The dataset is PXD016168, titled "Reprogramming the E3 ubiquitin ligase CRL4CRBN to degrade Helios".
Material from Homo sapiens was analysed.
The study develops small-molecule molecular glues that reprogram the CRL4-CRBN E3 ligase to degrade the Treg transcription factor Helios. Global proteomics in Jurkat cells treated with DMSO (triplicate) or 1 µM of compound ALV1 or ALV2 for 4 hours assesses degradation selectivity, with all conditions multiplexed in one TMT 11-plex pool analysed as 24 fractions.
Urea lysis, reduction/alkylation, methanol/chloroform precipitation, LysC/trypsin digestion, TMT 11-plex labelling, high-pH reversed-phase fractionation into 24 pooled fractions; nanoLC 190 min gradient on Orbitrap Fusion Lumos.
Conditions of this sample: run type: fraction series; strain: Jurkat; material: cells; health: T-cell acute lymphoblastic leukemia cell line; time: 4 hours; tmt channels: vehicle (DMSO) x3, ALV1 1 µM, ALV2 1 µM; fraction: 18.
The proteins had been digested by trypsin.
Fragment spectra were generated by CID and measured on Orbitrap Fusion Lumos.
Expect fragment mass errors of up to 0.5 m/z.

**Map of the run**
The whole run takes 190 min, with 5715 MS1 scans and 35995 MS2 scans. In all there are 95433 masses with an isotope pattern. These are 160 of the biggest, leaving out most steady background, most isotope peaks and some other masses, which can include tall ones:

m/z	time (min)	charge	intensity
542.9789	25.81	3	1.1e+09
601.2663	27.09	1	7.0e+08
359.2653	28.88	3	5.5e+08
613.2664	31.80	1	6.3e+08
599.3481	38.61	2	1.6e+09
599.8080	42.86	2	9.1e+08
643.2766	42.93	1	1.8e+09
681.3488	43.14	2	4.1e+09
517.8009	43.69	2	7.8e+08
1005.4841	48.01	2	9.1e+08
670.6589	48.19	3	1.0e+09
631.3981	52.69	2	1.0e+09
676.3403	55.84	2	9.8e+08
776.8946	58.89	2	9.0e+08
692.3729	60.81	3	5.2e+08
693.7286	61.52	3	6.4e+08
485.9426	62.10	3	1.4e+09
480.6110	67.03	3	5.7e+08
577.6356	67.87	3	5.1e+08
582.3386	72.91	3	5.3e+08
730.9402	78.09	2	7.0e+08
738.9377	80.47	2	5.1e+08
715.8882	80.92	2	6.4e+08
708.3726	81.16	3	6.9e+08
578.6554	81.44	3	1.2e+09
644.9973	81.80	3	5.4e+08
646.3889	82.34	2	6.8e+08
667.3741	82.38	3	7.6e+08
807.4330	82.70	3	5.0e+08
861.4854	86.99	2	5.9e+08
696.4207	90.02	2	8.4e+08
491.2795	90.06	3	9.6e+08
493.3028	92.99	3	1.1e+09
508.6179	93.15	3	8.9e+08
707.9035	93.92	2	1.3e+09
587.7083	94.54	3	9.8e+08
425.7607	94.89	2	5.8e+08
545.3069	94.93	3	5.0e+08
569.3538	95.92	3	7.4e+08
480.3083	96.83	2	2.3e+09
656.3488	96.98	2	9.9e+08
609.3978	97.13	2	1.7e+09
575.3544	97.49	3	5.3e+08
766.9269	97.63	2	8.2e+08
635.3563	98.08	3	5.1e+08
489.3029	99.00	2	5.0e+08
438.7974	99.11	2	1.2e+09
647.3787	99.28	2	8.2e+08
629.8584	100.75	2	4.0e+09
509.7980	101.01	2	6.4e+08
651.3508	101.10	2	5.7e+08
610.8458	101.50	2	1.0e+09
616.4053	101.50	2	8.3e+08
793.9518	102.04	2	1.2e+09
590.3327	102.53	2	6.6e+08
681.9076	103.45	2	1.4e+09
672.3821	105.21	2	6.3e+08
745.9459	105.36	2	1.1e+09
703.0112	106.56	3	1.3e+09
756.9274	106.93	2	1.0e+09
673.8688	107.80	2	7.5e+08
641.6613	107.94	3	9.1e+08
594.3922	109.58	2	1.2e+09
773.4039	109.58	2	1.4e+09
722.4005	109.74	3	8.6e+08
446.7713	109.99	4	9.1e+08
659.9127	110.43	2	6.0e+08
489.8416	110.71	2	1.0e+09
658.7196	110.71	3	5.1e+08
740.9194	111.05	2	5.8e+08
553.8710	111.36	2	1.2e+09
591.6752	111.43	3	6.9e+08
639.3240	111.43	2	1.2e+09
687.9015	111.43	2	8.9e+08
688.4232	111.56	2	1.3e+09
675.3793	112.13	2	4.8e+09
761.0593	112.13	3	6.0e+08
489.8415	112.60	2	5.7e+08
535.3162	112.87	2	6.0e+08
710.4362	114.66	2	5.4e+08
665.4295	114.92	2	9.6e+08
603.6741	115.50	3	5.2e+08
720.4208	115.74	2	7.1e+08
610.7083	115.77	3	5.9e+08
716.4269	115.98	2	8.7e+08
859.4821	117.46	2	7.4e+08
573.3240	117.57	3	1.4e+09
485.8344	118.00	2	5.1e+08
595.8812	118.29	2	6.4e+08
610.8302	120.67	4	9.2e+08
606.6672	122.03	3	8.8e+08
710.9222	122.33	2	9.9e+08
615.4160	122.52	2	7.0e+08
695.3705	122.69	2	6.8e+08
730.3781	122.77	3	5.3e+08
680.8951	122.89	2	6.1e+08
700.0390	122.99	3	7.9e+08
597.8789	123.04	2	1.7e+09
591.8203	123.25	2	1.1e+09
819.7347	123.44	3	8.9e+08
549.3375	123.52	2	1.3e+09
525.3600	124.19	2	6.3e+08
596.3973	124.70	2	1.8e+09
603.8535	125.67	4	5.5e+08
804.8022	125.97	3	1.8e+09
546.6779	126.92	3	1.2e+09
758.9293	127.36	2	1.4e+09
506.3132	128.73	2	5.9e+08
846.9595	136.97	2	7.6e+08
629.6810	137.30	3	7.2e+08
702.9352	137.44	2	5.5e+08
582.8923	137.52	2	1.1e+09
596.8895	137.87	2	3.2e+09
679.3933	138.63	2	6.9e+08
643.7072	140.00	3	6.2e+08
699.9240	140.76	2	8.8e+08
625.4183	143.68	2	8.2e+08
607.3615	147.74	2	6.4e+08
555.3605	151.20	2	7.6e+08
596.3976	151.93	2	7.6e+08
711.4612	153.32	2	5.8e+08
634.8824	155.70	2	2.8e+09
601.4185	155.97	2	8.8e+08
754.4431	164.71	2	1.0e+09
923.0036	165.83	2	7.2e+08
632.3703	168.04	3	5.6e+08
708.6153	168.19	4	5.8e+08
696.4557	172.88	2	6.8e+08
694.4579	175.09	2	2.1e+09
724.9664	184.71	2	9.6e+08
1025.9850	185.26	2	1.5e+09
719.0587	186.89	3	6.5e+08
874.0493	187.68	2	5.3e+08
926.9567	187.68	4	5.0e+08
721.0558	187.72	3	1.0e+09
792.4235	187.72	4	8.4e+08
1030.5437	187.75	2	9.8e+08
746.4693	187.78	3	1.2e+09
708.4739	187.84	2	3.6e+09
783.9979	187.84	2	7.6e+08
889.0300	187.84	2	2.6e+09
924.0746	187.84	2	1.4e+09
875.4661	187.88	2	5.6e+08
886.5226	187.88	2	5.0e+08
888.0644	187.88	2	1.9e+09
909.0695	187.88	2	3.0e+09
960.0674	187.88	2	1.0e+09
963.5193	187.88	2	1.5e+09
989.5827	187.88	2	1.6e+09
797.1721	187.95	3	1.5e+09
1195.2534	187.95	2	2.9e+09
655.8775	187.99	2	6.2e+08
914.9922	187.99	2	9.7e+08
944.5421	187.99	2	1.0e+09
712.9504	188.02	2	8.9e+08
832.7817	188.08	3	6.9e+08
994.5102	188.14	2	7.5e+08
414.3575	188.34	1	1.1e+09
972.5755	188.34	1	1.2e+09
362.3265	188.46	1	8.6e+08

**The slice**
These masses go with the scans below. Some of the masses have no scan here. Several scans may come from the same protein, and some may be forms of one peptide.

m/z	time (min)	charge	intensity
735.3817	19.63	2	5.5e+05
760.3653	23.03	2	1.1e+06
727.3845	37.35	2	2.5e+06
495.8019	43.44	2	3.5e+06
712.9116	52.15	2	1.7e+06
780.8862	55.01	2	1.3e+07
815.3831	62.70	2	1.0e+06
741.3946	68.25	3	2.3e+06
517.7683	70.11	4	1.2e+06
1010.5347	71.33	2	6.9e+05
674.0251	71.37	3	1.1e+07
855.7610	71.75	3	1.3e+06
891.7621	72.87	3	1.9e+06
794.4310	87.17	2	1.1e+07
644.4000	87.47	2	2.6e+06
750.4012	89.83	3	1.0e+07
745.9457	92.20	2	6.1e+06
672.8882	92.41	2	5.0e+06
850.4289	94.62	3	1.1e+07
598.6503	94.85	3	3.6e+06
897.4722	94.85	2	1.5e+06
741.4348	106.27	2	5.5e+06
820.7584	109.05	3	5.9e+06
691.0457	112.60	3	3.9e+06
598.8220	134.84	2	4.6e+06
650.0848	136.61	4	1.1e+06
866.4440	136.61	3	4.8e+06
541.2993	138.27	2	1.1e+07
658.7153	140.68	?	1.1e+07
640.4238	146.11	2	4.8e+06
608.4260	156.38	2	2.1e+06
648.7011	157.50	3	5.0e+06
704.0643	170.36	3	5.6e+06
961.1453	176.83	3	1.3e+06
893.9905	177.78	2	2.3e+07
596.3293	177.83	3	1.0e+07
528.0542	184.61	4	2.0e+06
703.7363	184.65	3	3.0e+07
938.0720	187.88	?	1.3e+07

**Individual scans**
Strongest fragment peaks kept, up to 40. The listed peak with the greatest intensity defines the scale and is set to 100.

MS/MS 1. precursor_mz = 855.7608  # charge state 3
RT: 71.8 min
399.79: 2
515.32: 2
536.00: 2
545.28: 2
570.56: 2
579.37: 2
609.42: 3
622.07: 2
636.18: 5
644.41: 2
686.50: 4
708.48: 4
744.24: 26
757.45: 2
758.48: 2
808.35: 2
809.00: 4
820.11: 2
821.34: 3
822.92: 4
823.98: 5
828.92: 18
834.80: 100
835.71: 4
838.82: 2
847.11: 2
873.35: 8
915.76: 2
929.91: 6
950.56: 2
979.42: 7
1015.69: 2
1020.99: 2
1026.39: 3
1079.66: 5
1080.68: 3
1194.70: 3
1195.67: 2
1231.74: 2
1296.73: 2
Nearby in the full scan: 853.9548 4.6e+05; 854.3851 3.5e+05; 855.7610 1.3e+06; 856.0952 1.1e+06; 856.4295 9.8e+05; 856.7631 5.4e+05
Candidate peptides:
#1 (+229.16)-REPGENGTSLTDEELVTM(+15.99)SVR (confidence 0.99)
Peak labels:
609.42 y5+
708.48 y6+
950.56 y8+
1079.66 y9+
1194.70 y10+
399.79 b5++
536.00 b8++
579.37 b9++
636.18 b10++
686.50 b11++
744.24 b12++
873.35 b14++
1080.68 y9+ isotope
1195.67 y10+ isotope

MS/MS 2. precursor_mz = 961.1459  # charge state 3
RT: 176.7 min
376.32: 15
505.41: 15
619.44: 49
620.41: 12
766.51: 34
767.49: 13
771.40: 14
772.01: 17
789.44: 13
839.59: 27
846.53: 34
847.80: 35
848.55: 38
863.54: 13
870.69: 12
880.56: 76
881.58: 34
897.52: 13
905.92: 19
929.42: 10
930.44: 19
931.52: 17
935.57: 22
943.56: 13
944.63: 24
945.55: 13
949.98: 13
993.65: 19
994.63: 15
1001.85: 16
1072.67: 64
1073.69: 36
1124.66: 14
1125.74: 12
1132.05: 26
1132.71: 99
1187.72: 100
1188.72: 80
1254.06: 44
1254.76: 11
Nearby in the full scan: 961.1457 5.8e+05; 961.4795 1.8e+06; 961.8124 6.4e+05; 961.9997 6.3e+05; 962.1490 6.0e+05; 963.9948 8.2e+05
Candidate peptides:
#1 (+229.16)-TEEAEGILDPQESEMLNFNEK(+229.16) (confidence 0.99)
Peak labels:
376.32 y1+
505.41 y2+
619.44 y3+
766.51 y4+
880.56 y5+
993.65 y6+
1124.66 y7+
847.80 y12++
905.92 y13++
789.44 b5+
846.53 b6+
1072.67 b8+
1187.72 b9+
1001.85 b16++
1132.05 b18++
1254.06 b20++
863.54 y5-NH3+
870.69 b14-H2O++
771.40 b12++ or b5-H2O+
620.41 y3+ isotope
767.49 y4+ isotope
881.58 y5+ isotope
994.63 y6+ isotope
1073.69 b8+ isotope
1125.74 y7+ isotope
1188.72 b9+ isotope

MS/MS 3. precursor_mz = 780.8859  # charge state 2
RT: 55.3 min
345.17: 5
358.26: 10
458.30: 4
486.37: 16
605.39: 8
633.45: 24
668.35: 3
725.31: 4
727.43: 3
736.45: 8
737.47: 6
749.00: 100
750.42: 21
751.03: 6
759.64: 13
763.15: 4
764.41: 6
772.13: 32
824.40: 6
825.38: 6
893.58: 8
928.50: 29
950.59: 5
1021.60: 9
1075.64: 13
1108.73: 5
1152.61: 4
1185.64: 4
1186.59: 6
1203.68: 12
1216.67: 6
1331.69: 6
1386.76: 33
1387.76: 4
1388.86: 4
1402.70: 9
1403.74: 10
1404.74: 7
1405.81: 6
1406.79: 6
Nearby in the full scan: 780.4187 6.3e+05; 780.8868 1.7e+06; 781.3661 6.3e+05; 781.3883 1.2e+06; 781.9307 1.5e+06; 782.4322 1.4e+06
Candidate peptides:
#1 (+229.16)-QQFPYGASYDR (confidence 0.99)
Peak labels:
668.35 y6+
928.50 y8+
1075.64 y9+
1203.68 y10+
358.26 b1+
486.37 b2+
633.45 b3+
893.58 b5+
950.59 b6+
1021.60 b7+
1108.73 b8+
1386.76 b10+
1185.64 y10-H2O+
1186.59 y10-NH3+
458.30 a2+
605.39 a3+
772.13 precursor-H2O++
1387.76 b10+ isotope

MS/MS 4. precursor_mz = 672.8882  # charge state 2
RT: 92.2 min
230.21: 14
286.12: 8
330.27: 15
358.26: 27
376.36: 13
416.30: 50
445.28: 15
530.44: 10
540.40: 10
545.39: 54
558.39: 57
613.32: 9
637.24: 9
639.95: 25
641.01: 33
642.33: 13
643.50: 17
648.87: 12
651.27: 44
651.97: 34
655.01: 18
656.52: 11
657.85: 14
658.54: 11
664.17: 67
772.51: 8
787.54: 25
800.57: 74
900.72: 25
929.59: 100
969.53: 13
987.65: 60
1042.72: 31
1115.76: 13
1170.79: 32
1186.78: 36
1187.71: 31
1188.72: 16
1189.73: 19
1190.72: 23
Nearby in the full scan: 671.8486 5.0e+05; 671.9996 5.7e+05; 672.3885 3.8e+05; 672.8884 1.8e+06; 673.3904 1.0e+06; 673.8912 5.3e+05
Candidate peptides:
#1 (+229.16)-QSLIEELQR (confidence 0.99)
Peak labels:
416.30 y3+
545.39 y4+
787.54 y6+
900.72 y7+
987.65 y8+
358.26 b1+
445.28 b2+
558.39 b3+
800.57 b5+
929.59 b6+
1042.72 b7+
1170.79 b8+
969.53 y8-H2O+
540.40 b3-H2O+
330.27 a1+
530.44 a3+
643.50 a4+
772.51 a5+
664.17 precursor-H2O++

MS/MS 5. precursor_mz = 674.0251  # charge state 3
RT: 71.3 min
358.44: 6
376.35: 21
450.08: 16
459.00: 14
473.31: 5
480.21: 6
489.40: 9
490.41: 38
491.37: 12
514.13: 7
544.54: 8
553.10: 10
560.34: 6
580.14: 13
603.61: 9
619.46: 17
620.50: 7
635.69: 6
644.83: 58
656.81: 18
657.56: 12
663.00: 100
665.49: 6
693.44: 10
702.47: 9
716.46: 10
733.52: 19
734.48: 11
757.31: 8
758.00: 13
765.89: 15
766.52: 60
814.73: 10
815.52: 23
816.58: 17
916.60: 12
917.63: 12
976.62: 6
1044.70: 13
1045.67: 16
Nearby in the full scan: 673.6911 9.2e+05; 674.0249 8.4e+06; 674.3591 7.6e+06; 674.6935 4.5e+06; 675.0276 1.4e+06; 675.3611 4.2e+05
Candidate peptides:
#1 (+229.16)-LTEELTQNENENK(+229.16) (confidence 0.99)
Peak labels:
376.35 y1+
490.41 y2+
619.46 y3+
733.52 y4+
976.62 y6+
553.10 y7++
603.61 y8++
702.47 b4+
815.52 b5+
916.60 b6+
459.00 b6++
1044.70 b7+
580.14 b8++
644.83 b9++
765.89 b11++
358.44 y1-H2O+
473.31 y2-NH3+
716.46 y4-NH3+
450.08 b6-H2O++
514.13 b7-H2O++
635.69 b9-H2O++
491.37 y2+ isotope
620.50 y3+ isotope
734.48 y4+ isotope

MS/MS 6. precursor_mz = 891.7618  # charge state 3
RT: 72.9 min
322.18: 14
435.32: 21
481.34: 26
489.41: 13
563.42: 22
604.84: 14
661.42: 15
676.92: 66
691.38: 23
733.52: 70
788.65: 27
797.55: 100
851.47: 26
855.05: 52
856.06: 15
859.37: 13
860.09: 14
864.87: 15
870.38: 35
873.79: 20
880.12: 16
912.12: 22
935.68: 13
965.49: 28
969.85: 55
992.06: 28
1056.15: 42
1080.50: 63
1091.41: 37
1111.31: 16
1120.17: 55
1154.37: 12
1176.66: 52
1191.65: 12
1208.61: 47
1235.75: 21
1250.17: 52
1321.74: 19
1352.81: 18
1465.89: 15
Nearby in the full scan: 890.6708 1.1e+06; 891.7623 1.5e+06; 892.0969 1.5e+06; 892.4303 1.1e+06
Candidate peptides:
#1 (+229.16)-HNPPIFGSSGELQDNC(+57.02)QQLM(+15.99)R (confidence 0.99)
Peak labels:
322.18 y2+
435.32 y3+
563.42 y4+
691.38 y5+
851.47 y6+
965.49 y7+
1080.50 y8+
1208.61 y9+
604.84 y9++
1321.74 y10+
661.42 y10++
1154.37 y20++
481.34 b2+
935.68 b6+
1352.81 b11+
676.92 b11++
1465.89 b12+
733.52 b12++
797.55 b13++
855.05 b14++
912.12 b15++
992.06 b16++
1056.15 b17++
1120.17 b18++
1176.66 b19++
1250.17 b20++
1191.65 y9-NH3+
1111.31 b18-H2O++
788.65 b13-H2O++ or b5+

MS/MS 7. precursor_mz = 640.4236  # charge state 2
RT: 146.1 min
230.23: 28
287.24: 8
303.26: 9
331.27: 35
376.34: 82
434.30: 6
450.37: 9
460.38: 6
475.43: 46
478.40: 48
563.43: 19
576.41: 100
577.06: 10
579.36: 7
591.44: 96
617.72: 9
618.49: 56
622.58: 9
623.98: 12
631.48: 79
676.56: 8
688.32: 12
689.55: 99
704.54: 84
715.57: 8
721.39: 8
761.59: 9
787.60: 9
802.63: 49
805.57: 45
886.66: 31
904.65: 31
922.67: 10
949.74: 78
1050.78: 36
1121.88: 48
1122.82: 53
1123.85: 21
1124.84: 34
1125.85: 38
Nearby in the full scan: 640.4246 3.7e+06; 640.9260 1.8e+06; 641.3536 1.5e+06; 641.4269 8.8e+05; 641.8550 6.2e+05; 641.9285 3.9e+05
Candidate peptides:
#1 (+229.16)-TFLLTVK(+229.16) (confidence 0.99)
Peak labels:
376.34 y1+
475.43 y2+
576.41 y3+
689.55 y4+
802.63 y5+
949.74 y6+
331.27 b1+
478.40 b2+
591.44 b3+
704.54 b4+
805.57 b5+
904.65 b6+
460.38 b2-H2O+
787.60 b5-H2O+
886.66 b6-H2O+
303.26 a1+
450.37 a2+
563.43 a3+
676.56 a4+
631.48 precursor-H2O++

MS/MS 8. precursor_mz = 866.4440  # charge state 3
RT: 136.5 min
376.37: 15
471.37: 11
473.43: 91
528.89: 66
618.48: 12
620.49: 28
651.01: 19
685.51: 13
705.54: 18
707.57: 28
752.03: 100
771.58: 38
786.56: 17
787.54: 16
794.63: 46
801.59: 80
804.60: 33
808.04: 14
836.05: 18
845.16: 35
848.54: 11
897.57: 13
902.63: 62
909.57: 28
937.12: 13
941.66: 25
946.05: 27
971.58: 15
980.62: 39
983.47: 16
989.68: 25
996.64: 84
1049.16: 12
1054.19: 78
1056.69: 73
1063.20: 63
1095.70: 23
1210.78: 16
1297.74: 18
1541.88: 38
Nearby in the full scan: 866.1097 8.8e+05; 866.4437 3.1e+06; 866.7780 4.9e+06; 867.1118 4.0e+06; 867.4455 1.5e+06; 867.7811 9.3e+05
Candidate peptides:
#1 (+229.16)-SSTISVHDPFSDVSDSSFPK(+229.16) (confidence 0.99)
Peak labels:
376.37 y1+
473.43 y2+
620.49 y3+
707.57 y4+
794.63 y5+
909.57 y6+
996.64 y7+
1095.70 y8+
1210.78 y9+
1297.74 y10+
1541.88 y12+
771.58 y12++
897.57 y14++
618.48 b4+
705.54 b5+
804.60 b6+
941.66 b7+
471.37 b7++
1056.69 b8+
528.89 b8++
651.01 b10++
752.03 b12++
801.59 b13++
845.16 b14++
902.63 b15++
946.05 b16++
989.68 b17++
1063.20 b18++
786.56 b6-H2O+
685.51 b11-H2O++
836.05 b14-H2O++
937.12 b16-H2O++
980.62 b17-H2O++
1054.19 b18-H2O++

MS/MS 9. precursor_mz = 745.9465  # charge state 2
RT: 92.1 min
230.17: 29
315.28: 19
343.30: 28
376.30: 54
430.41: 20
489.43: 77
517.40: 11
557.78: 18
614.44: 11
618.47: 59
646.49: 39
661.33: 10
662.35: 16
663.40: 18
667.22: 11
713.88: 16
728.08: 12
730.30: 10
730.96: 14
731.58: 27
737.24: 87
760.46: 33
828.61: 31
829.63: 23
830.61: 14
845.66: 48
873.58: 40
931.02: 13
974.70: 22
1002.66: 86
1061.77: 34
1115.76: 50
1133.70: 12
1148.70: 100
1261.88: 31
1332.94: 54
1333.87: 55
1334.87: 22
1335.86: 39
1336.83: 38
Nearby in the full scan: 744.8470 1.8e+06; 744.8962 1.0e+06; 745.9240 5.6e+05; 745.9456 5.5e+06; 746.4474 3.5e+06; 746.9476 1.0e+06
Candidate peptides:
#1 (+229.16)-LSSENIELK(+229.16) (confidence 0.99)
Peak labels:
376.30 y1+
618.47 y3+
731.58 y4+
845.66 y5+
974.70 y6+
1061.77 y7+
1148.70 y8+
343.30 b1+
430.41 b2+
517.40 b3+
646.49 b4+
760.46 b5+
873.58 b6+
1002.66 b7+
1115.76 b8+
828.61 y5-NH3+
315.28 a1+
489.43 y2+ or a3+
737.24 precursor-H2O++

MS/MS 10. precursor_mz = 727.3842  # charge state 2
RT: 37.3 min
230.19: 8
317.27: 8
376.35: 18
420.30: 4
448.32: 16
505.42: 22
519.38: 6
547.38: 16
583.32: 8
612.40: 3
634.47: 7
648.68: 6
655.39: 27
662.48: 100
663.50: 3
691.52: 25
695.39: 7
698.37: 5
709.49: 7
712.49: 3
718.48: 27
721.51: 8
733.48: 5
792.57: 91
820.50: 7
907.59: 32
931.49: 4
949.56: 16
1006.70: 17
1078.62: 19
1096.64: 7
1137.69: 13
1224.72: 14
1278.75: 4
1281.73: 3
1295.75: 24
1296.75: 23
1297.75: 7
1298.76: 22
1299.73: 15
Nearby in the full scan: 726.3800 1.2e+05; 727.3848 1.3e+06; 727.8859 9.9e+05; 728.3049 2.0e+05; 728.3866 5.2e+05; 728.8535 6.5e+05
Candidate peptides:
#1 (+229.16)-SMVDASEEK(+229.16) (confidence 0.99)
Peak labels:
376.35 y1+
505.42 y2+
634.47 y3+
721.51 y4+
792.57 y5+
907.59 y6+
1006.70 y7+
1137.69 y8+
317.27 b1+
448.32 b2+
547.38 b3+
662.48 b4+
733.48 b5+
820.50 b6+
949.56 b7+
1078.62 b8+
931.49 b7-H2O+
420.30 a2+
519.38 a3+
718.48 precursor-H2O++
663.50 b4+ isotope

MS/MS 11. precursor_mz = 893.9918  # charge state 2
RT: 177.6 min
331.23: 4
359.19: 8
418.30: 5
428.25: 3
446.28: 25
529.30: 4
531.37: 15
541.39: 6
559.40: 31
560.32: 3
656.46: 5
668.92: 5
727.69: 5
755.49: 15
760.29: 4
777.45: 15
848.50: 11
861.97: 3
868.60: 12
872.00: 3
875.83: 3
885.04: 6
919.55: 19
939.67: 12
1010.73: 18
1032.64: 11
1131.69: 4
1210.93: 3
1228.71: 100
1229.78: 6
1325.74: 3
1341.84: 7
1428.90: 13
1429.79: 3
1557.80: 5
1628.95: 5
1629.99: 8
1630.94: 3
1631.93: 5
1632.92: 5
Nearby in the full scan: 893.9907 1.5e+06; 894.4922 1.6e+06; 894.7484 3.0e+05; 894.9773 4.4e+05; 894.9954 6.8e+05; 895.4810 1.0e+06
Candidate peptides:
#1 (+229.16)-ESLPVIAAPSMWTR (confidence 0.99)
Peak labels:
777.45 y6+
848.50 y7+
919.55 y8+
1032.64 y9+
1131.69 y10+
1228.71 y11+
1341.84 y12+
1428.90 y13+
359.19 b1+
446.28 b2+
559.40 b3+
656.46 b4+
755.49 b5+
868.60 b6+
939.67 b7+
1010.73 b8+
1325.74 b11+
428.25 b2-H2O+
541.39 b3-H2O+
331.23 a1+
418.30 a2+
531.37 a3+
885.04 precursor-H2O++
560.32 b3+ isotope
1229.78 y11+ isotope
1429.79 y13+ isotope

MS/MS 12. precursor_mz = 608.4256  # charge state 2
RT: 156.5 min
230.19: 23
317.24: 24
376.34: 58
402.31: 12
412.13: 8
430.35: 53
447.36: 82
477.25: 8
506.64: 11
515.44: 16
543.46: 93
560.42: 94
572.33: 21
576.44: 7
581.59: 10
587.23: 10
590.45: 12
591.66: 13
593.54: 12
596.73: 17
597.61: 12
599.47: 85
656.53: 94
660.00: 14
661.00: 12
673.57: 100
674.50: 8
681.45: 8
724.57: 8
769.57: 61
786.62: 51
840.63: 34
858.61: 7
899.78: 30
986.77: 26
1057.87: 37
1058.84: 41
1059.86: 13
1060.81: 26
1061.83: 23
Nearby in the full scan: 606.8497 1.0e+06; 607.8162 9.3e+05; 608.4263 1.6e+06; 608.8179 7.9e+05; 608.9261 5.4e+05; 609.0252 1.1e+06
Candidate peptides:
#1 (+229.16)-SLLLLAK(+229.16) (confidence 0.99)
Peak labels:
376.34 y1+
447.36 y2+
560.42 y3+
673.57 y4+
786.62 y5+
899.78 y6+
317.24 b1+
430.35 b2+
543.46 b3+
656.53 b4+
769.57 b5+
840.63 b6+
402.31 a2+
515.44 a3+
599.47 precursor-H2O++
674.50 y4+ isotope

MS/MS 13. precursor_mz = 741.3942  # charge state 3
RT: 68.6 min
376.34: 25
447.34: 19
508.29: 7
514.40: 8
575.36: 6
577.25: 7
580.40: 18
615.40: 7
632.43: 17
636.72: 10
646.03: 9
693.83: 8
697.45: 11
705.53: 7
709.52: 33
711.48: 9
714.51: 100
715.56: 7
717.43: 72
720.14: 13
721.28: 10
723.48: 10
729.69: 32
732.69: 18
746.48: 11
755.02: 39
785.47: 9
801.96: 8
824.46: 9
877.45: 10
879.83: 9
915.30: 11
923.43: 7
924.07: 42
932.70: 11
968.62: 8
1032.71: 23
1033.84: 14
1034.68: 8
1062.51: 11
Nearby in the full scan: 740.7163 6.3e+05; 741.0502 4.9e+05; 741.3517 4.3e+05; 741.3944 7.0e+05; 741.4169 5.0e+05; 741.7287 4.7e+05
Candidate peptides:
#1 (+229.16)-VNATVPSNM(+15.99)MSVNGQAK(+229.16) (confidence 0.75)
#2 (+229.16)-VNATVPSNMM(+15.99)SVNGQAK(+229.16) (confidence 0.20)
Same sequence; the site is what is uncertain.
Peak labels (top candidate):
376.34 y1+
447.34 y2+
575.36 y3+
632.43 y4+
746.48 y5+
932.70 y7+
755.02 y12++
514.40 b3+
714.51 b5+
580.40 b9++
646.03 b10++
824.46 b14++
924.07 b16++
697.45 b5-NH3+ or y11-H2O++
715.56 b5+ isotope

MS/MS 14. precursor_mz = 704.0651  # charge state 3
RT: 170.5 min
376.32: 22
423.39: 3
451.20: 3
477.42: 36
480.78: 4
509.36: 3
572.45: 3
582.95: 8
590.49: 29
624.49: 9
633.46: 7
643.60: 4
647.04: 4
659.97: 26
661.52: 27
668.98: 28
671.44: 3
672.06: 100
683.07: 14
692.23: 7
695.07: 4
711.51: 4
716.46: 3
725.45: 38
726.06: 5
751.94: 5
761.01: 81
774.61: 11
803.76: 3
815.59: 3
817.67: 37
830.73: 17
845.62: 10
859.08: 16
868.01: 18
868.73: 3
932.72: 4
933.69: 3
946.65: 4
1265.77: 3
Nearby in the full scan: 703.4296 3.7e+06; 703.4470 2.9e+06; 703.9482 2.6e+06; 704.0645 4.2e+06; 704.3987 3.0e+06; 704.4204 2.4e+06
Candidate peptides:
#1 (+229.16)-YAHMIN(+0.98)GFTALALTK(+229.16) (confidence 0.75)
#2 something unlisted (confidence 0.25)
Peak labels:
376.32 y1+
477.42 y2+
590.49 y3+
661.52 y4+
774.61 y5+
845.62 y6+
946.65 y7+
480.78 b6++
509.36 b7++
582.95 b8++
668.98 b10++
725.45 b11++
761.01 b12++
817.67 b13++
868.01 b14++
572.45 y3-H2O+
643.60 y4-H2O+
659.97 b10-H2O++
716.46 b11-H2O++
751.94 b12-H2O++
859.08 b14-H2O++
624.49 b9-H2O++ or y10-H2O++

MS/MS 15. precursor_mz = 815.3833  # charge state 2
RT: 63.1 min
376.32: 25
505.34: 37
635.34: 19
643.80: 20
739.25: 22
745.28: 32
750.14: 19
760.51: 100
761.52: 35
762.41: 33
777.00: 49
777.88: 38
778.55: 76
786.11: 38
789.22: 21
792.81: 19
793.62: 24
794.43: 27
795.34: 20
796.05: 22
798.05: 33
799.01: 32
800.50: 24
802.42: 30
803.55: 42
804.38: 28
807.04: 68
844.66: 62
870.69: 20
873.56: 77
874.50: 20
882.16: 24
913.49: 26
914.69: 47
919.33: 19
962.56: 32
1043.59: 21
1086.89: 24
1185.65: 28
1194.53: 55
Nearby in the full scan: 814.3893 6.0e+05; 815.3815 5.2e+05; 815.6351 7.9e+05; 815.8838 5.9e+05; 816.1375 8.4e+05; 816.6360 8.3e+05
Candidate peptides: unidentified

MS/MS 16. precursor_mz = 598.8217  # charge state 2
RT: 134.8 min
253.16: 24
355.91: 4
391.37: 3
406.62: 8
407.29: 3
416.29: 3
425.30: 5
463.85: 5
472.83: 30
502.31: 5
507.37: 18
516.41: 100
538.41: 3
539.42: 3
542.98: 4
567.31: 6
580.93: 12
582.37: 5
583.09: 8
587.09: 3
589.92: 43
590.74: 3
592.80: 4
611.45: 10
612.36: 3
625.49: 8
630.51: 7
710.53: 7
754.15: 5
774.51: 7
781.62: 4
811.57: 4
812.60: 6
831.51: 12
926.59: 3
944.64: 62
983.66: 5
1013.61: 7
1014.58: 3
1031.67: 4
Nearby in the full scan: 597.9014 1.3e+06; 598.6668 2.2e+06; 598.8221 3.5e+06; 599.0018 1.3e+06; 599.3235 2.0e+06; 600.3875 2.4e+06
Candidate peptides:
#1 (+229.16)-ISAEGSGLSF (confidence 0.99)
Peak labels:
253.16 y2+
567.31 y6+
630.51 b4+
774.51 b6+
831.51 b7+
944.64 b8+
1031.67 b9+
926.59 b8-H2O+
1013.61 b9-H2O+
589.92 precursor-H2O++
1014.58 b9-H2O+ isotope

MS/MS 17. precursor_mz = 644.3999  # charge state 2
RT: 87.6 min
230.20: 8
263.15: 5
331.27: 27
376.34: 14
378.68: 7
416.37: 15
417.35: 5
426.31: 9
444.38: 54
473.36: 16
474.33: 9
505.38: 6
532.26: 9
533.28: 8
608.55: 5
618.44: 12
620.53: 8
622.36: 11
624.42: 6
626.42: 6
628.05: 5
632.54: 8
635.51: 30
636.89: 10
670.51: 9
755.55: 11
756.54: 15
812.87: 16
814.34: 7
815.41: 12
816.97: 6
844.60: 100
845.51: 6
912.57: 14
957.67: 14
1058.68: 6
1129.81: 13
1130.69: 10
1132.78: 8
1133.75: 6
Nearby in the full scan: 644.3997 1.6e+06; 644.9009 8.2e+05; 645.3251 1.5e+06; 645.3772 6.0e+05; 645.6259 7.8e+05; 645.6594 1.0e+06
Candidate peptides:
#1 (+229.16)-TIPELEK(+229.16) (confidence 0.99)
Peak labels:
376.34 y1+
505.38 y2+
618.44 y3+
844.60 y5+
957.67 y6+
331.27 b1+
444.38 b2+
670.51 b4+
912.57 b6+
426.31 b2-H2O+
416.37 a2+
755.55 a5+
635.51 precursor-H2O++
845.51 y5+ isotope

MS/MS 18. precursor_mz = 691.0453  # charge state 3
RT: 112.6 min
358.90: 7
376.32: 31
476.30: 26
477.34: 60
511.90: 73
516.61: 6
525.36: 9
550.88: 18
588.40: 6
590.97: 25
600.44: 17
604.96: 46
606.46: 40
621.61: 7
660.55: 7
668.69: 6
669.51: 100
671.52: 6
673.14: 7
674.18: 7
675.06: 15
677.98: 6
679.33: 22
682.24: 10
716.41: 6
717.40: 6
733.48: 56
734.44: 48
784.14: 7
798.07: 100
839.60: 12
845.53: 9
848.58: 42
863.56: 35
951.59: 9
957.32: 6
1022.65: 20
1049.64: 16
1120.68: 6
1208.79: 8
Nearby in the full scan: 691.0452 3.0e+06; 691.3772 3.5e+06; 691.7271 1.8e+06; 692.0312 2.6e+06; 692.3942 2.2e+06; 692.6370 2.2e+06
Candidate peptides:
#1 (+229.16)-LHTIEQAWEQETK(+229.16) (confidence 0.99)
Peak labels:
376.32 y1+
477.34 y2+
606.46 y3+
734.44 y4+
863.56 y5+
1049.64 y6+
525.36 y6++
1120.68 y7+
951.59 b6+
476.30 b6++
1022.65 b7+
511.90 b7++
1208.79 b8+
604.96 b8++
669.51 b9++
733.48 b10++
798.07 b11++
848.58 b12++
588.40 y3-H2O+
716.41 y4-H2O+
845.53 y5-H2O+
660.55 b9-H2O++
839.60 b12-H2O++

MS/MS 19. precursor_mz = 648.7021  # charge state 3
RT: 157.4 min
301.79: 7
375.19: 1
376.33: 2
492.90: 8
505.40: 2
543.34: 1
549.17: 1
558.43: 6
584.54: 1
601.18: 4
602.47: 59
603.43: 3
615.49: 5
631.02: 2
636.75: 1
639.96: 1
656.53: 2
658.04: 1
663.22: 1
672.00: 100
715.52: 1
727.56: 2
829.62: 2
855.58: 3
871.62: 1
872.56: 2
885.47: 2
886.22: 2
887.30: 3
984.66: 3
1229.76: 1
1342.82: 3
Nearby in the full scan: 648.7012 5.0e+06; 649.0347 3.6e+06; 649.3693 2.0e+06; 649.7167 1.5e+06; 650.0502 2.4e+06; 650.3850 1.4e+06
Candidate peptides:
#1 (+229.16)-ALEIAQEMNIPEK(+229.16) (confidence 0.99)
Peak labels:
376.33 y1+
505.40 y2+
602.47 y3+
301.79 y3++
715.52 y4+
829.62 y5+
656.53 b4+
727.56 b5+
855.58 b6+
984.66 b7+
492.90 b7++
558.43 b8++
1229.76 b9+
615.49 b9++
1342.82 b10+
672.00 b10++
603.43 y3+ isotope

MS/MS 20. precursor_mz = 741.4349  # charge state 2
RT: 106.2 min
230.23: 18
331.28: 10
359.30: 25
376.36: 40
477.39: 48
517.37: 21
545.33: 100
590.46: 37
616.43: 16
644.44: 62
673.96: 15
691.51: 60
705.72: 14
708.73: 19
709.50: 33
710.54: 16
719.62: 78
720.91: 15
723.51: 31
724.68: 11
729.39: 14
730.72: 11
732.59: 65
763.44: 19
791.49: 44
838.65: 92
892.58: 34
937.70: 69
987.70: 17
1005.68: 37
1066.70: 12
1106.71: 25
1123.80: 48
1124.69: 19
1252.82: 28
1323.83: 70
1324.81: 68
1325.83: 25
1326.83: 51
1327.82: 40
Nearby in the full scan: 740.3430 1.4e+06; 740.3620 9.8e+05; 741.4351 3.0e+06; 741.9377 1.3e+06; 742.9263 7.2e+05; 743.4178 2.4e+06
Candidate peptides:
#1 (+229.16)-EGEVFTLTK(+229.16) (confidence 0.99)
Peak labels:
376.36 y1+
477.39 y2+
590.46 y3+
691.51 y4+
838.65 y5+
937.70 y6+
1066.70 y7+
1123.80 y8+
359.30 b1+
545.33 b3+
644.44 b4+
791.49 b5+
892.58 b6+
1005.68 b7+
1106.71 b8+
987.70 b7-H2O+
331.28 a1+
517.37 a3+
616.43 a4+
732.59 precursor-H2O++
1124.69 y8+ isotope

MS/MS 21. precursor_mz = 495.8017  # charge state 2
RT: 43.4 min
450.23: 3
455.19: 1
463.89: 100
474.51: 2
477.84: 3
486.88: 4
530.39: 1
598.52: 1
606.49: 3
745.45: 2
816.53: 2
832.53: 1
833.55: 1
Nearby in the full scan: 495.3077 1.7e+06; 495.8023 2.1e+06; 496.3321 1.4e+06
Candidate peptides:
#1 (+229.16)-ALLAM(+15.99)AR (confidence 0.90)
Peak labels:
463.89 y4+
816.53 b6+
486.88 precursor-H2O++

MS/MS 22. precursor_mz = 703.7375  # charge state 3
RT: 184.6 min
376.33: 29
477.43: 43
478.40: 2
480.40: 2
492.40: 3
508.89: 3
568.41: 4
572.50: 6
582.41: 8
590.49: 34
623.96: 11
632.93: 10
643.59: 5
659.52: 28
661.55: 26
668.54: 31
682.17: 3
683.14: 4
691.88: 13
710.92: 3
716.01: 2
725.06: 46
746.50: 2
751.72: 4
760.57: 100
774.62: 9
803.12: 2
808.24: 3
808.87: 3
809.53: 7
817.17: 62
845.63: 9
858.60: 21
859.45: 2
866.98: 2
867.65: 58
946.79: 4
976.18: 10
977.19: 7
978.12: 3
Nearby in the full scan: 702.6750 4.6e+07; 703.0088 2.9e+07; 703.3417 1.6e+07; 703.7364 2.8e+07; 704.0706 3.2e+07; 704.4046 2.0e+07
Candidate peptides:
#1 (+229.16)-YAHMINGFTALALTK(+229.16) (confidence 0.99)
Peak labels:
376.33 y1+
477.43 y2+
590.49 y3+
661.55 y4+
774.62 y5+
845.63 y6+
946.79 y7+
480.40 b6++
508.89 b7++
582.41 b8++
668.54 b10++
725.06 b11++
760.57 b12++
817.17 b13++
867.65 b14++
572.50 y3-H2O+
643.59 y4-H2O+
659.52 b10-H2O++
716.01 b11-H2O++
858.60 b14-H2O++
623.96 b9-H2O++ or y10-H2O++
632.93 b9++ or y10++
478.40 y2+ isotope

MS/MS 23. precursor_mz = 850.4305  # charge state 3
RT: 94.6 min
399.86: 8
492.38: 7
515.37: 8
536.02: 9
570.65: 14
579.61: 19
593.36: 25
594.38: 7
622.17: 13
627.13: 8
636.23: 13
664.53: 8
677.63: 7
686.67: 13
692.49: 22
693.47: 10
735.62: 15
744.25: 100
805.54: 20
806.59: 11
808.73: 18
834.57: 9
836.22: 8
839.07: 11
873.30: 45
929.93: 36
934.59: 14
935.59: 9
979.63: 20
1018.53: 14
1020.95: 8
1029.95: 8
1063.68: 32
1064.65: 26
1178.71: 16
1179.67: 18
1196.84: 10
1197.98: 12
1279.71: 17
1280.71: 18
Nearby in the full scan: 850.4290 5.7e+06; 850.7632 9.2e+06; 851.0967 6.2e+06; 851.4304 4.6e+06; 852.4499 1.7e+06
Relative to scan 1, this peptide measures about 15.99 Da lighter. The peaks in common include scan 1's b5++, b8++, b9++, b10++, b11++, b12++ and b14++. Moved by the same mass: scan 1's y5+ to 593.36, y6+ to 692.49, y8+ to 934.59, y9+ to 1063.68, y10+ to 1178.71.
Candidate peptides:
#1 (+229.16)-REPGENGTSLTDEELVTMSVR (confidence 0.99)
Peak labels:
492.38 y4+
593.36 y5+
692.49 y6+
805.54 y7+
934.59 y8+
1063.68 y9+
1178.71 y10+
1279.71 y11+
515.37 b2+
399.86 b5++
536.02 b8++
579.61 b9++
636.23 b10++
686.67 b11++
744.25 b12++
808.73 b13++
873.30 b14++
929.93 b15++
1029.95 b17++
627.13 b10-H2O++
677.63 b11-H2O++
693.47 y6+ isotope
806.59 y7+ isotope
935.59 y8+ isotope
1064.65 y9+ isotope

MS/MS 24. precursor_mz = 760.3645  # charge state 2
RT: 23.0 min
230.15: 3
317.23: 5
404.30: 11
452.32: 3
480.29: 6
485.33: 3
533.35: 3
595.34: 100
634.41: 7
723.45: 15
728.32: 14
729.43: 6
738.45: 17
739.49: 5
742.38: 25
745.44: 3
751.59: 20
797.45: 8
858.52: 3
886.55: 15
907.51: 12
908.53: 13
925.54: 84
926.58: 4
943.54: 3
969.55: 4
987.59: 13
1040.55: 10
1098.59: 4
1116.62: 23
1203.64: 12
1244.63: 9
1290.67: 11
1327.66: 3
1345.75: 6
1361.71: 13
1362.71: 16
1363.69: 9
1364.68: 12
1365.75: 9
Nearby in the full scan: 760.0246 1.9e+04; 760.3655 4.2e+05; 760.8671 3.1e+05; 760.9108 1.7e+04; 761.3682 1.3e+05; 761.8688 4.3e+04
Candidate peptides:
#1 (+229.16)-SYDQYTEQTR (confidence 0.99)
Peak labels:
404.30 y3+
533.35 y4+
634.41 y5+
797.45 y6+
925.54 y7+
1040.55 y8+
1203.64 y9+
317.23 b1+
480.29 b2+
595.34 b3+
723.45 b4+
886.55 b5+
987.59 b6+
1116.62 b7+
1244.63 b8+
1345.75 b9+
907.51 y7-H2O+
908.53 y7-NH3+
969.55 b6-H2O+
1098.59 b7-H2O+
1327.66 b9-H2O+
452.32 a2+
858.52 a5+
751.59 precursor-H2O++
926.58 y7+ isotope

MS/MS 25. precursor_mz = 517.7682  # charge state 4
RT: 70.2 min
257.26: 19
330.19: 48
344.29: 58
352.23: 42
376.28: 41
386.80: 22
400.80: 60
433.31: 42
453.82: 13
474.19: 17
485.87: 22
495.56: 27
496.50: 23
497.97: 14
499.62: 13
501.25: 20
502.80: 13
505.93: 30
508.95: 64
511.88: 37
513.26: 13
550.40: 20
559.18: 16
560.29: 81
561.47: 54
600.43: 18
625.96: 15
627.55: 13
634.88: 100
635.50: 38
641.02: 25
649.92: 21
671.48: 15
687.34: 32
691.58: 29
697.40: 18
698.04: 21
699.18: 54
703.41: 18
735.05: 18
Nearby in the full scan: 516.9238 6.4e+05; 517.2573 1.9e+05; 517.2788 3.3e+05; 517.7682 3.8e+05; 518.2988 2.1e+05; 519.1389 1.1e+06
Candidate peptides:
#1 (+229.16)-C(+57.02)C(+57.02)HLFSTYVASHK(+229.16) (confidence 0.99)
Peak labels:
376.28 y1+
513.26 y2+
257.26 y2++
600.43 y3+
671.48 y4+
634.88 y9++
691.58 y10++
550.40 b2+
687.34 b3+
344.29 b3++
400.80 b4++
474.19 b5++
649.92 b8++
699.18 b9++
735.05 b10++
641.02 b8-H2O++

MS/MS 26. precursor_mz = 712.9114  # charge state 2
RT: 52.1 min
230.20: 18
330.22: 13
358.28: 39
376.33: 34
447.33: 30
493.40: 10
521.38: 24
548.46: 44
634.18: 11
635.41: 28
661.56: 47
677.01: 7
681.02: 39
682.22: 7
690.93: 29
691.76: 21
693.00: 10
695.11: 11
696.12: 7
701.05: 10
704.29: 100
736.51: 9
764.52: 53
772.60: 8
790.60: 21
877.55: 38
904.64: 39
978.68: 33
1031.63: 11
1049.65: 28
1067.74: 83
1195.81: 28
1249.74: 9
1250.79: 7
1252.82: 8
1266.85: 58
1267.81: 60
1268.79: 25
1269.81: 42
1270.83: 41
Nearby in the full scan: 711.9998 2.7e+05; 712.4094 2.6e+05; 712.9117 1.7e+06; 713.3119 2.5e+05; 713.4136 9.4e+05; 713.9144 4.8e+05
Candidate peptides:
#1 (+229.16)-QYNELTAK(+229.16) (confidence 0.99)
Peak labels:
376.33 y1+
447.33 y2+
548.46 y3+
661.56 y4+
790.60 y5+
904.64 y6+
1067.74 y7+
358.28 b1+
521.38 b2+
635.41 b3+
764.52 b4+
877.55 b5+
978.68 b6+
1049.65 b7+
772.60 y5-H2O+
1031.63 b7-H2O+
330.22 a1+
493.40 a2+
736.51 a4+
704.29 precursor-H2O++

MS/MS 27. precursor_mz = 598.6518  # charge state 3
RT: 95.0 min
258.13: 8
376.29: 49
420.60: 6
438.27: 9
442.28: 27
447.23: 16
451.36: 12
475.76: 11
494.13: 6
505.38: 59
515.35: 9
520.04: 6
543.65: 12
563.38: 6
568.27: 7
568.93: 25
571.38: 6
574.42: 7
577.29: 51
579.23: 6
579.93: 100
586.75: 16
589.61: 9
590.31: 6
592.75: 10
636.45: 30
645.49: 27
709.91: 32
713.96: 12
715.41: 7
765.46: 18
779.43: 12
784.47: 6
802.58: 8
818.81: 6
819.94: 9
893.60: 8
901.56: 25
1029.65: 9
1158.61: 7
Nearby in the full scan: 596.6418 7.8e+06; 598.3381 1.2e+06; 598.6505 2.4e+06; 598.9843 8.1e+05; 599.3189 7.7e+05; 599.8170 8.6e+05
Candidate peptides:
#1 (+229.16)-NLEESVQEMEK(+229.16) (confidence 0.99)
Peak labels:
376.29 y1+
505.38 y2+
636.45 y3+
765.46 y4+
893.60 y5+
447.23 y5++
715.41 b4+
802.58 b5+
901.56 b6+
451.36 b6++
1029.65 b7+
515.35 b7++
1158.61 b8+
579.93 b8++
645.49 b9++
709.91 b10++
438.27 y5-H2O++
784.47 b5-H2O+
442.28 b6-H2O++
592.75 precursor-H2O+++

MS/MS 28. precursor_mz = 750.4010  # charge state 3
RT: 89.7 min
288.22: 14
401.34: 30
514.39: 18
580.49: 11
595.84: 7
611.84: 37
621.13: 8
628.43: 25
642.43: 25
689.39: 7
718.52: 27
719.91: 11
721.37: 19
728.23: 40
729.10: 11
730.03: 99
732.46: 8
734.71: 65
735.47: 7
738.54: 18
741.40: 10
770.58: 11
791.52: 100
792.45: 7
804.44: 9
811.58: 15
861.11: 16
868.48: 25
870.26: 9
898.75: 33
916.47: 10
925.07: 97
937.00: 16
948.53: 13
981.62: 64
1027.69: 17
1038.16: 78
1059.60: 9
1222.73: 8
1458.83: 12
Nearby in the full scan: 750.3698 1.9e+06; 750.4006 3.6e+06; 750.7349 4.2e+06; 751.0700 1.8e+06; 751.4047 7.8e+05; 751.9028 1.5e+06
Candidate peptides:
#1 (+229.16)-AAQQYPGNYEQQQILIR (confidence 0.99)
Peak labels:
288.22 y2+
401.34 y3+
514.39 y4+
642.43 y5+
770.58 y6+
898.75 y7+
1027.69 y8+
595.84 y9++
1458.83 y12+
730.03 y12++
811.58 y13++
628.43 b4+
791.52 b5+
1059.60 b8+
1222.73 b9+
611.84 b9++
804.44 b12++
868.48 b13++
925.07 b14++
981.62 b15++
1038.16 b16++
792.45 b5+ isotope

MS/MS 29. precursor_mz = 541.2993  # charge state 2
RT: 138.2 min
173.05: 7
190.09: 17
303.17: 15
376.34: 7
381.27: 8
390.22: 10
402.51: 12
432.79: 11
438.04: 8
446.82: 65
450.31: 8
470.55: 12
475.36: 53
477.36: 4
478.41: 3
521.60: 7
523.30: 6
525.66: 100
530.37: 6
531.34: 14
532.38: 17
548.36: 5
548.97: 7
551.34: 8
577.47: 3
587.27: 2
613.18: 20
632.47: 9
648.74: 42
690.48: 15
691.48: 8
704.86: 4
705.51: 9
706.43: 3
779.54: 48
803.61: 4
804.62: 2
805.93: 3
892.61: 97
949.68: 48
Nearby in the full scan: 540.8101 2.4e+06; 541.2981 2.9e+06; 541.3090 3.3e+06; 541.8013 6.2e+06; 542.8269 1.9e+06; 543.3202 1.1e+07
Candidate peptides: no confident match

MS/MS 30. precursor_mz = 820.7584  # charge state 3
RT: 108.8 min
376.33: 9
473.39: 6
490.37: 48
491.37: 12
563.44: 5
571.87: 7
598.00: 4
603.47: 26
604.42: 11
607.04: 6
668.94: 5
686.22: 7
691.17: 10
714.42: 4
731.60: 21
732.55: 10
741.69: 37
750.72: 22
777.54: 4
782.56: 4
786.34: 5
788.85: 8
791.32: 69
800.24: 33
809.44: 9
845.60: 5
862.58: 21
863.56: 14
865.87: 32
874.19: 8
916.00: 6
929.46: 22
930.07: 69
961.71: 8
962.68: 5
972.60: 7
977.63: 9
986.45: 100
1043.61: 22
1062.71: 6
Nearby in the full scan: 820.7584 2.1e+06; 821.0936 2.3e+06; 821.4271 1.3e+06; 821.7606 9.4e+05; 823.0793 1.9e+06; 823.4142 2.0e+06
Candidate peptides:
#1 (+229.16)-GIHENETDSWTVMQINK(+229.16) (confidence 0.99)
Peak labels:
376.33 y1+
490.37 y2+
603.47 y3+
731.60 y4+
862.58 y5+
961.71 y6+
1062.71 y7+
563.44 b8++
607.04 b9++
750.72 b11++
800.24 b12++
865.87 b13++
929.46 b14++
986.45 b15++
473.39 y2-NH3+
714.42 y4-NH3+
845.60 y5-NH3+
598.00 b9-H2O++
691.17 b10-H2O++
741.69 b11-H2O++
491.37 y2+ isotope
604.42 y3+ isotope
732.55 y4+ isotope
863.56 y5+ isotope

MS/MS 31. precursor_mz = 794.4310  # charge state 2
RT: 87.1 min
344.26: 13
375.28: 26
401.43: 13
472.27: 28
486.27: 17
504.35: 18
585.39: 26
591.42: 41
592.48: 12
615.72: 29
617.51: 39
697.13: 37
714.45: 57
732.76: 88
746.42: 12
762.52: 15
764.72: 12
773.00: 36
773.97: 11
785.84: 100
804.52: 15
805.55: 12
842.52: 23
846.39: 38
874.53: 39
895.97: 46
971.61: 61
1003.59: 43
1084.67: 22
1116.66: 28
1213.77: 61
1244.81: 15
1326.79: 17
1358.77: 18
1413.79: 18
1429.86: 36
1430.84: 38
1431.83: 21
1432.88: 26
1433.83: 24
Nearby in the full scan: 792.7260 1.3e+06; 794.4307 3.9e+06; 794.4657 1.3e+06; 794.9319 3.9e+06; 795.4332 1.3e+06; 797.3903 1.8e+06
Candidate peptides:
#1 (+229.16)-NQLEQELELSR (confidence 0.99)
Peak labels:
375.28 y3+
504.35 y4+
617.51 y5+
746.42 y6+
874.53 y7+
1003.59 y8+
1116.66 y9+
1244.81 y10+
344.26 b1+
472.27 b2+
585.39 b3+
714.45 b4+
842.52 b5+
971.61 b6+
1084.67 b7+
1213.77 b8+
1326.79 b9+
1413.79 b10+
486.27 y4-H2O+
785.84 precursor-H2O++

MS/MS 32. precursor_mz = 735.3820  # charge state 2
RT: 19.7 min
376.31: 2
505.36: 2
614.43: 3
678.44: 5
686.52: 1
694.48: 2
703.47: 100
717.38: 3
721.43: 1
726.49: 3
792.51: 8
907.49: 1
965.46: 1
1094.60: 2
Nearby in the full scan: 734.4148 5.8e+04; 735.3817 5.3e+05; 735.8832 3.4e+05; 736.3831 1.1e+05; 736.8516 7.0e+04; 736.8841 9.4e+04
Compared with scan 10, this peptide measures about 16.00 Da heavier. The peaks in common include that scan's y1+, y2+, y5+ and y6+. Shifted by that mass: scan 10's b4+ to 678.44, b7+ to 965.46, b8+ to 1094.60.
Candidate peptides:
#1 (+229.16)-SM(+15.99)VDASEEK(+229.16) (confidence 0.99)
Peak labels:
376.31 y1+
505.36 y2+
792.51 y5+
907.49 y6+
678.44 b4+
965.46 b7+
1094.60 b8+
703.47 y4-H2O+
726.49 precursor-H2O++

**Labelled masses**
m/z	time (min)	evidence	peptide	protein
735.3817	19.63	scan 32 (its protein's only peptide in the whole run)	(+229.16)-SM(+15.99)VDASEEK(+229.16)	CENPH (rests on one peptide)
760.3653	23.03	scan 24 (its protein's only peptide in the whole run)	(+229.16)-SYDQYTEQTR	MED25 (rests on one peptide)
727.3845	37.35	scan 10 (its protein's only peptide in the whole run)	(+229.16)-SMVDASEEK(+229.16)	CENPH (rests on one peptide)
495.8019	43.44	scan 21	(+229.16)-ALLAM(+15.99)AR	ARID1B
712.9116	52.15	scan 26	(+229.16)-QYNELTAK(+229.16)	CEP290
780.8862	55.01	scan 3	(+229.16)-QQFPYGASYDR	ARID1B
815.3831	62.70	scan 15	no label	-
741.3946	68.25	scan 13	(+229.16)-VNATVPSNM(+15.99)MSVNGQAK(+229.16) (site uncertain)	ACBD3
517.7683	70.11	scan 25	(+229.16)-C(+57.02)C(+57.02)HLFSTYVASHK(+229.16)	ACBD3
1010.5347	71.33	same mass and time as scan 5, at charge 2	(+229.16)-LTEELTQNENENK(+229.16)	CEP128
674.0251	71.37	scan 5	(+229.16)-LTEELTQNENENK(+229.16)	CEP128
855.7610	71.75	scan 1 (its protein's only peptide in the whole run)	(+229.16)-REPGENGTSLTDEELVTM(+15.99)SVR	MAFG (rests on one peptide)
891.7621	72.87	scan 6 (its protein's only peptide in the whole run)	(+229.16)-HNPPIFGSSGELQDNC(+57.02)QQLM(+15.99)R	TET2 (rests on one peptide)
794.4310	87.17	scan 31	(+229.16)-NQLEQELELSR	CEP128
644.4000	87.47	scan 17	(+229.16)-TIPELEK(+229.16)	CEP290
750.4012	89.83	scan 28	(+229.16)-AAQQYPGNYEQQQILIR	ACBD3
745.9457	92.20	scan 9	(+229.16)-LSSENIELK(+229.16)	CEP290
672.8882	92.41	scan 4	(+229.16)-QSLIEELQR	CEP290
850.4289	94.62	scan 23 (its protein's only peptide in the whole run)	(+229.16)-REPGENGTSLTDEELVTMSVR	MAFG (rests on one peptide)
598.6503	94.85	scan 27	(+229.16)-NLEESVQEMEK(+229.16)	CEP290
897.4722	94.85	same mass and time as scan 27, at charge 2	(+229.16)-NLEESVQEMEK(+229.16)	CEP290
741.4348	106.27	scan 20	(+229.16)-EGEVFTLTK(+229.16)	CEP290
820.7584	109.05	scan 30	(+229.16)-GIHENETDSWTVMQINK(+229.16)	NEPRO
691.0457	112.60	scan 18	(+229.16)-LHTIEQAWEQETK(+229.16)	CEP290
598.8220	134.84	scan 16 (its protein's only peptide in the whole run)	(+229.16)-ISAEGSGLSF	LTO1 (rests on one peptide)
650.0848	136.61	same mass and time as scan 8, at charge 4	(+229.16)-SSTISVHDPFSDVSDSSFPK(+229.16)	ARID1B
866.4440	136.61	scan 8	(+229.16)-SSTISVHDPFSDVSDSSFPK(+229.16)	ARID1B
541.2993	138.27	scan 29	no label	-
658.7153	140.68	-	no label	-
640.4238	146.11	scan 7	(+229.16)-TFLLTVK(+229.16)	NEPRO
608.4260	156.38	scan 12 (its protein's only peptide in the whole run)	(+229.16)-SLLLLAK(+229.16)	RASAL1 (rests on one peptide)
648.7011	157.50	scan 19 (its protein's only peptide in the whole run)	(+229.16)-ALEIAQEMNIPEK(+229.16)	POGK (rests on one peptide)
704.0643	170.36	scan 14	(+229.16)-YAHMIN(+0.98)GFTALALTK(+229.16) (uncertain)	ADSS2, if the peptide is right
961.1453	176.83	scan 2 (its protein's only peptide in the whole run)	(+229.16)-TEEAEGILDPQESEMLNFNEK(+229.16)	BSPRY (rests on one peptide)
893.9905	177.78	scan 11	(+229.16)-ESLPVIAAPSMWTR	ACBD3
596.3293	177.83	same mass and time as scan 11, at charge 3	(+229.16)-ESLPVIAAPSMWTR	ACBD3
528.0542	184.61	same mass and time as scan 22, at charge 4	(+229.16)-YAHMINGFTALALTK(+229.16)	ADSS2
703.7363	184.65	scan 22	(+229.16)-YAHMINGFTALALTK(+229.16)	ADSS2
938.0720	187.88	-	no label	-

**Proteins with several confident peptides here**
- Scans 3, 8 and 21: 3 peptides of AT-rich interactive domain-containing protein 1B (ARID1B, Q8NFD5). These scans cover residues 1301-1320, 1397-1407 and 2271-2277 of its 2319 residues.
- Scans 4, 9, 17, 18, 20, 26 and 27: 7 peptides of Centrosomal protein of 290 kDa (CEP290, O15078). These scans cover residues 242-252, 968-975, 1021-1033, 1871-1879, 1933-1941, 2068-2076 and 2126-2132 of its 2479 residues.
- Scans 5 and 31: 2 peptides of Centrosomal protein of 128 kDa (CEP128, Q6ZU80). These scans cover residues 282-292 and 764-776 of its 1094 residues.
- Scans 7 and 30: 2 peptides of Nucleolus and neural progenitor protein (NEPRO, Q6NW34). These scans cover residues 156-162 and 529-545 of its 567 residues.
- Scans 11, 13, 25 and 28: 4 peptides of Golgi resident protein GCP60 (ACBD3, Q9H3P7). These scans cover residues 168-180, 262-278, 323-339 and 364-377 of its 528 residues.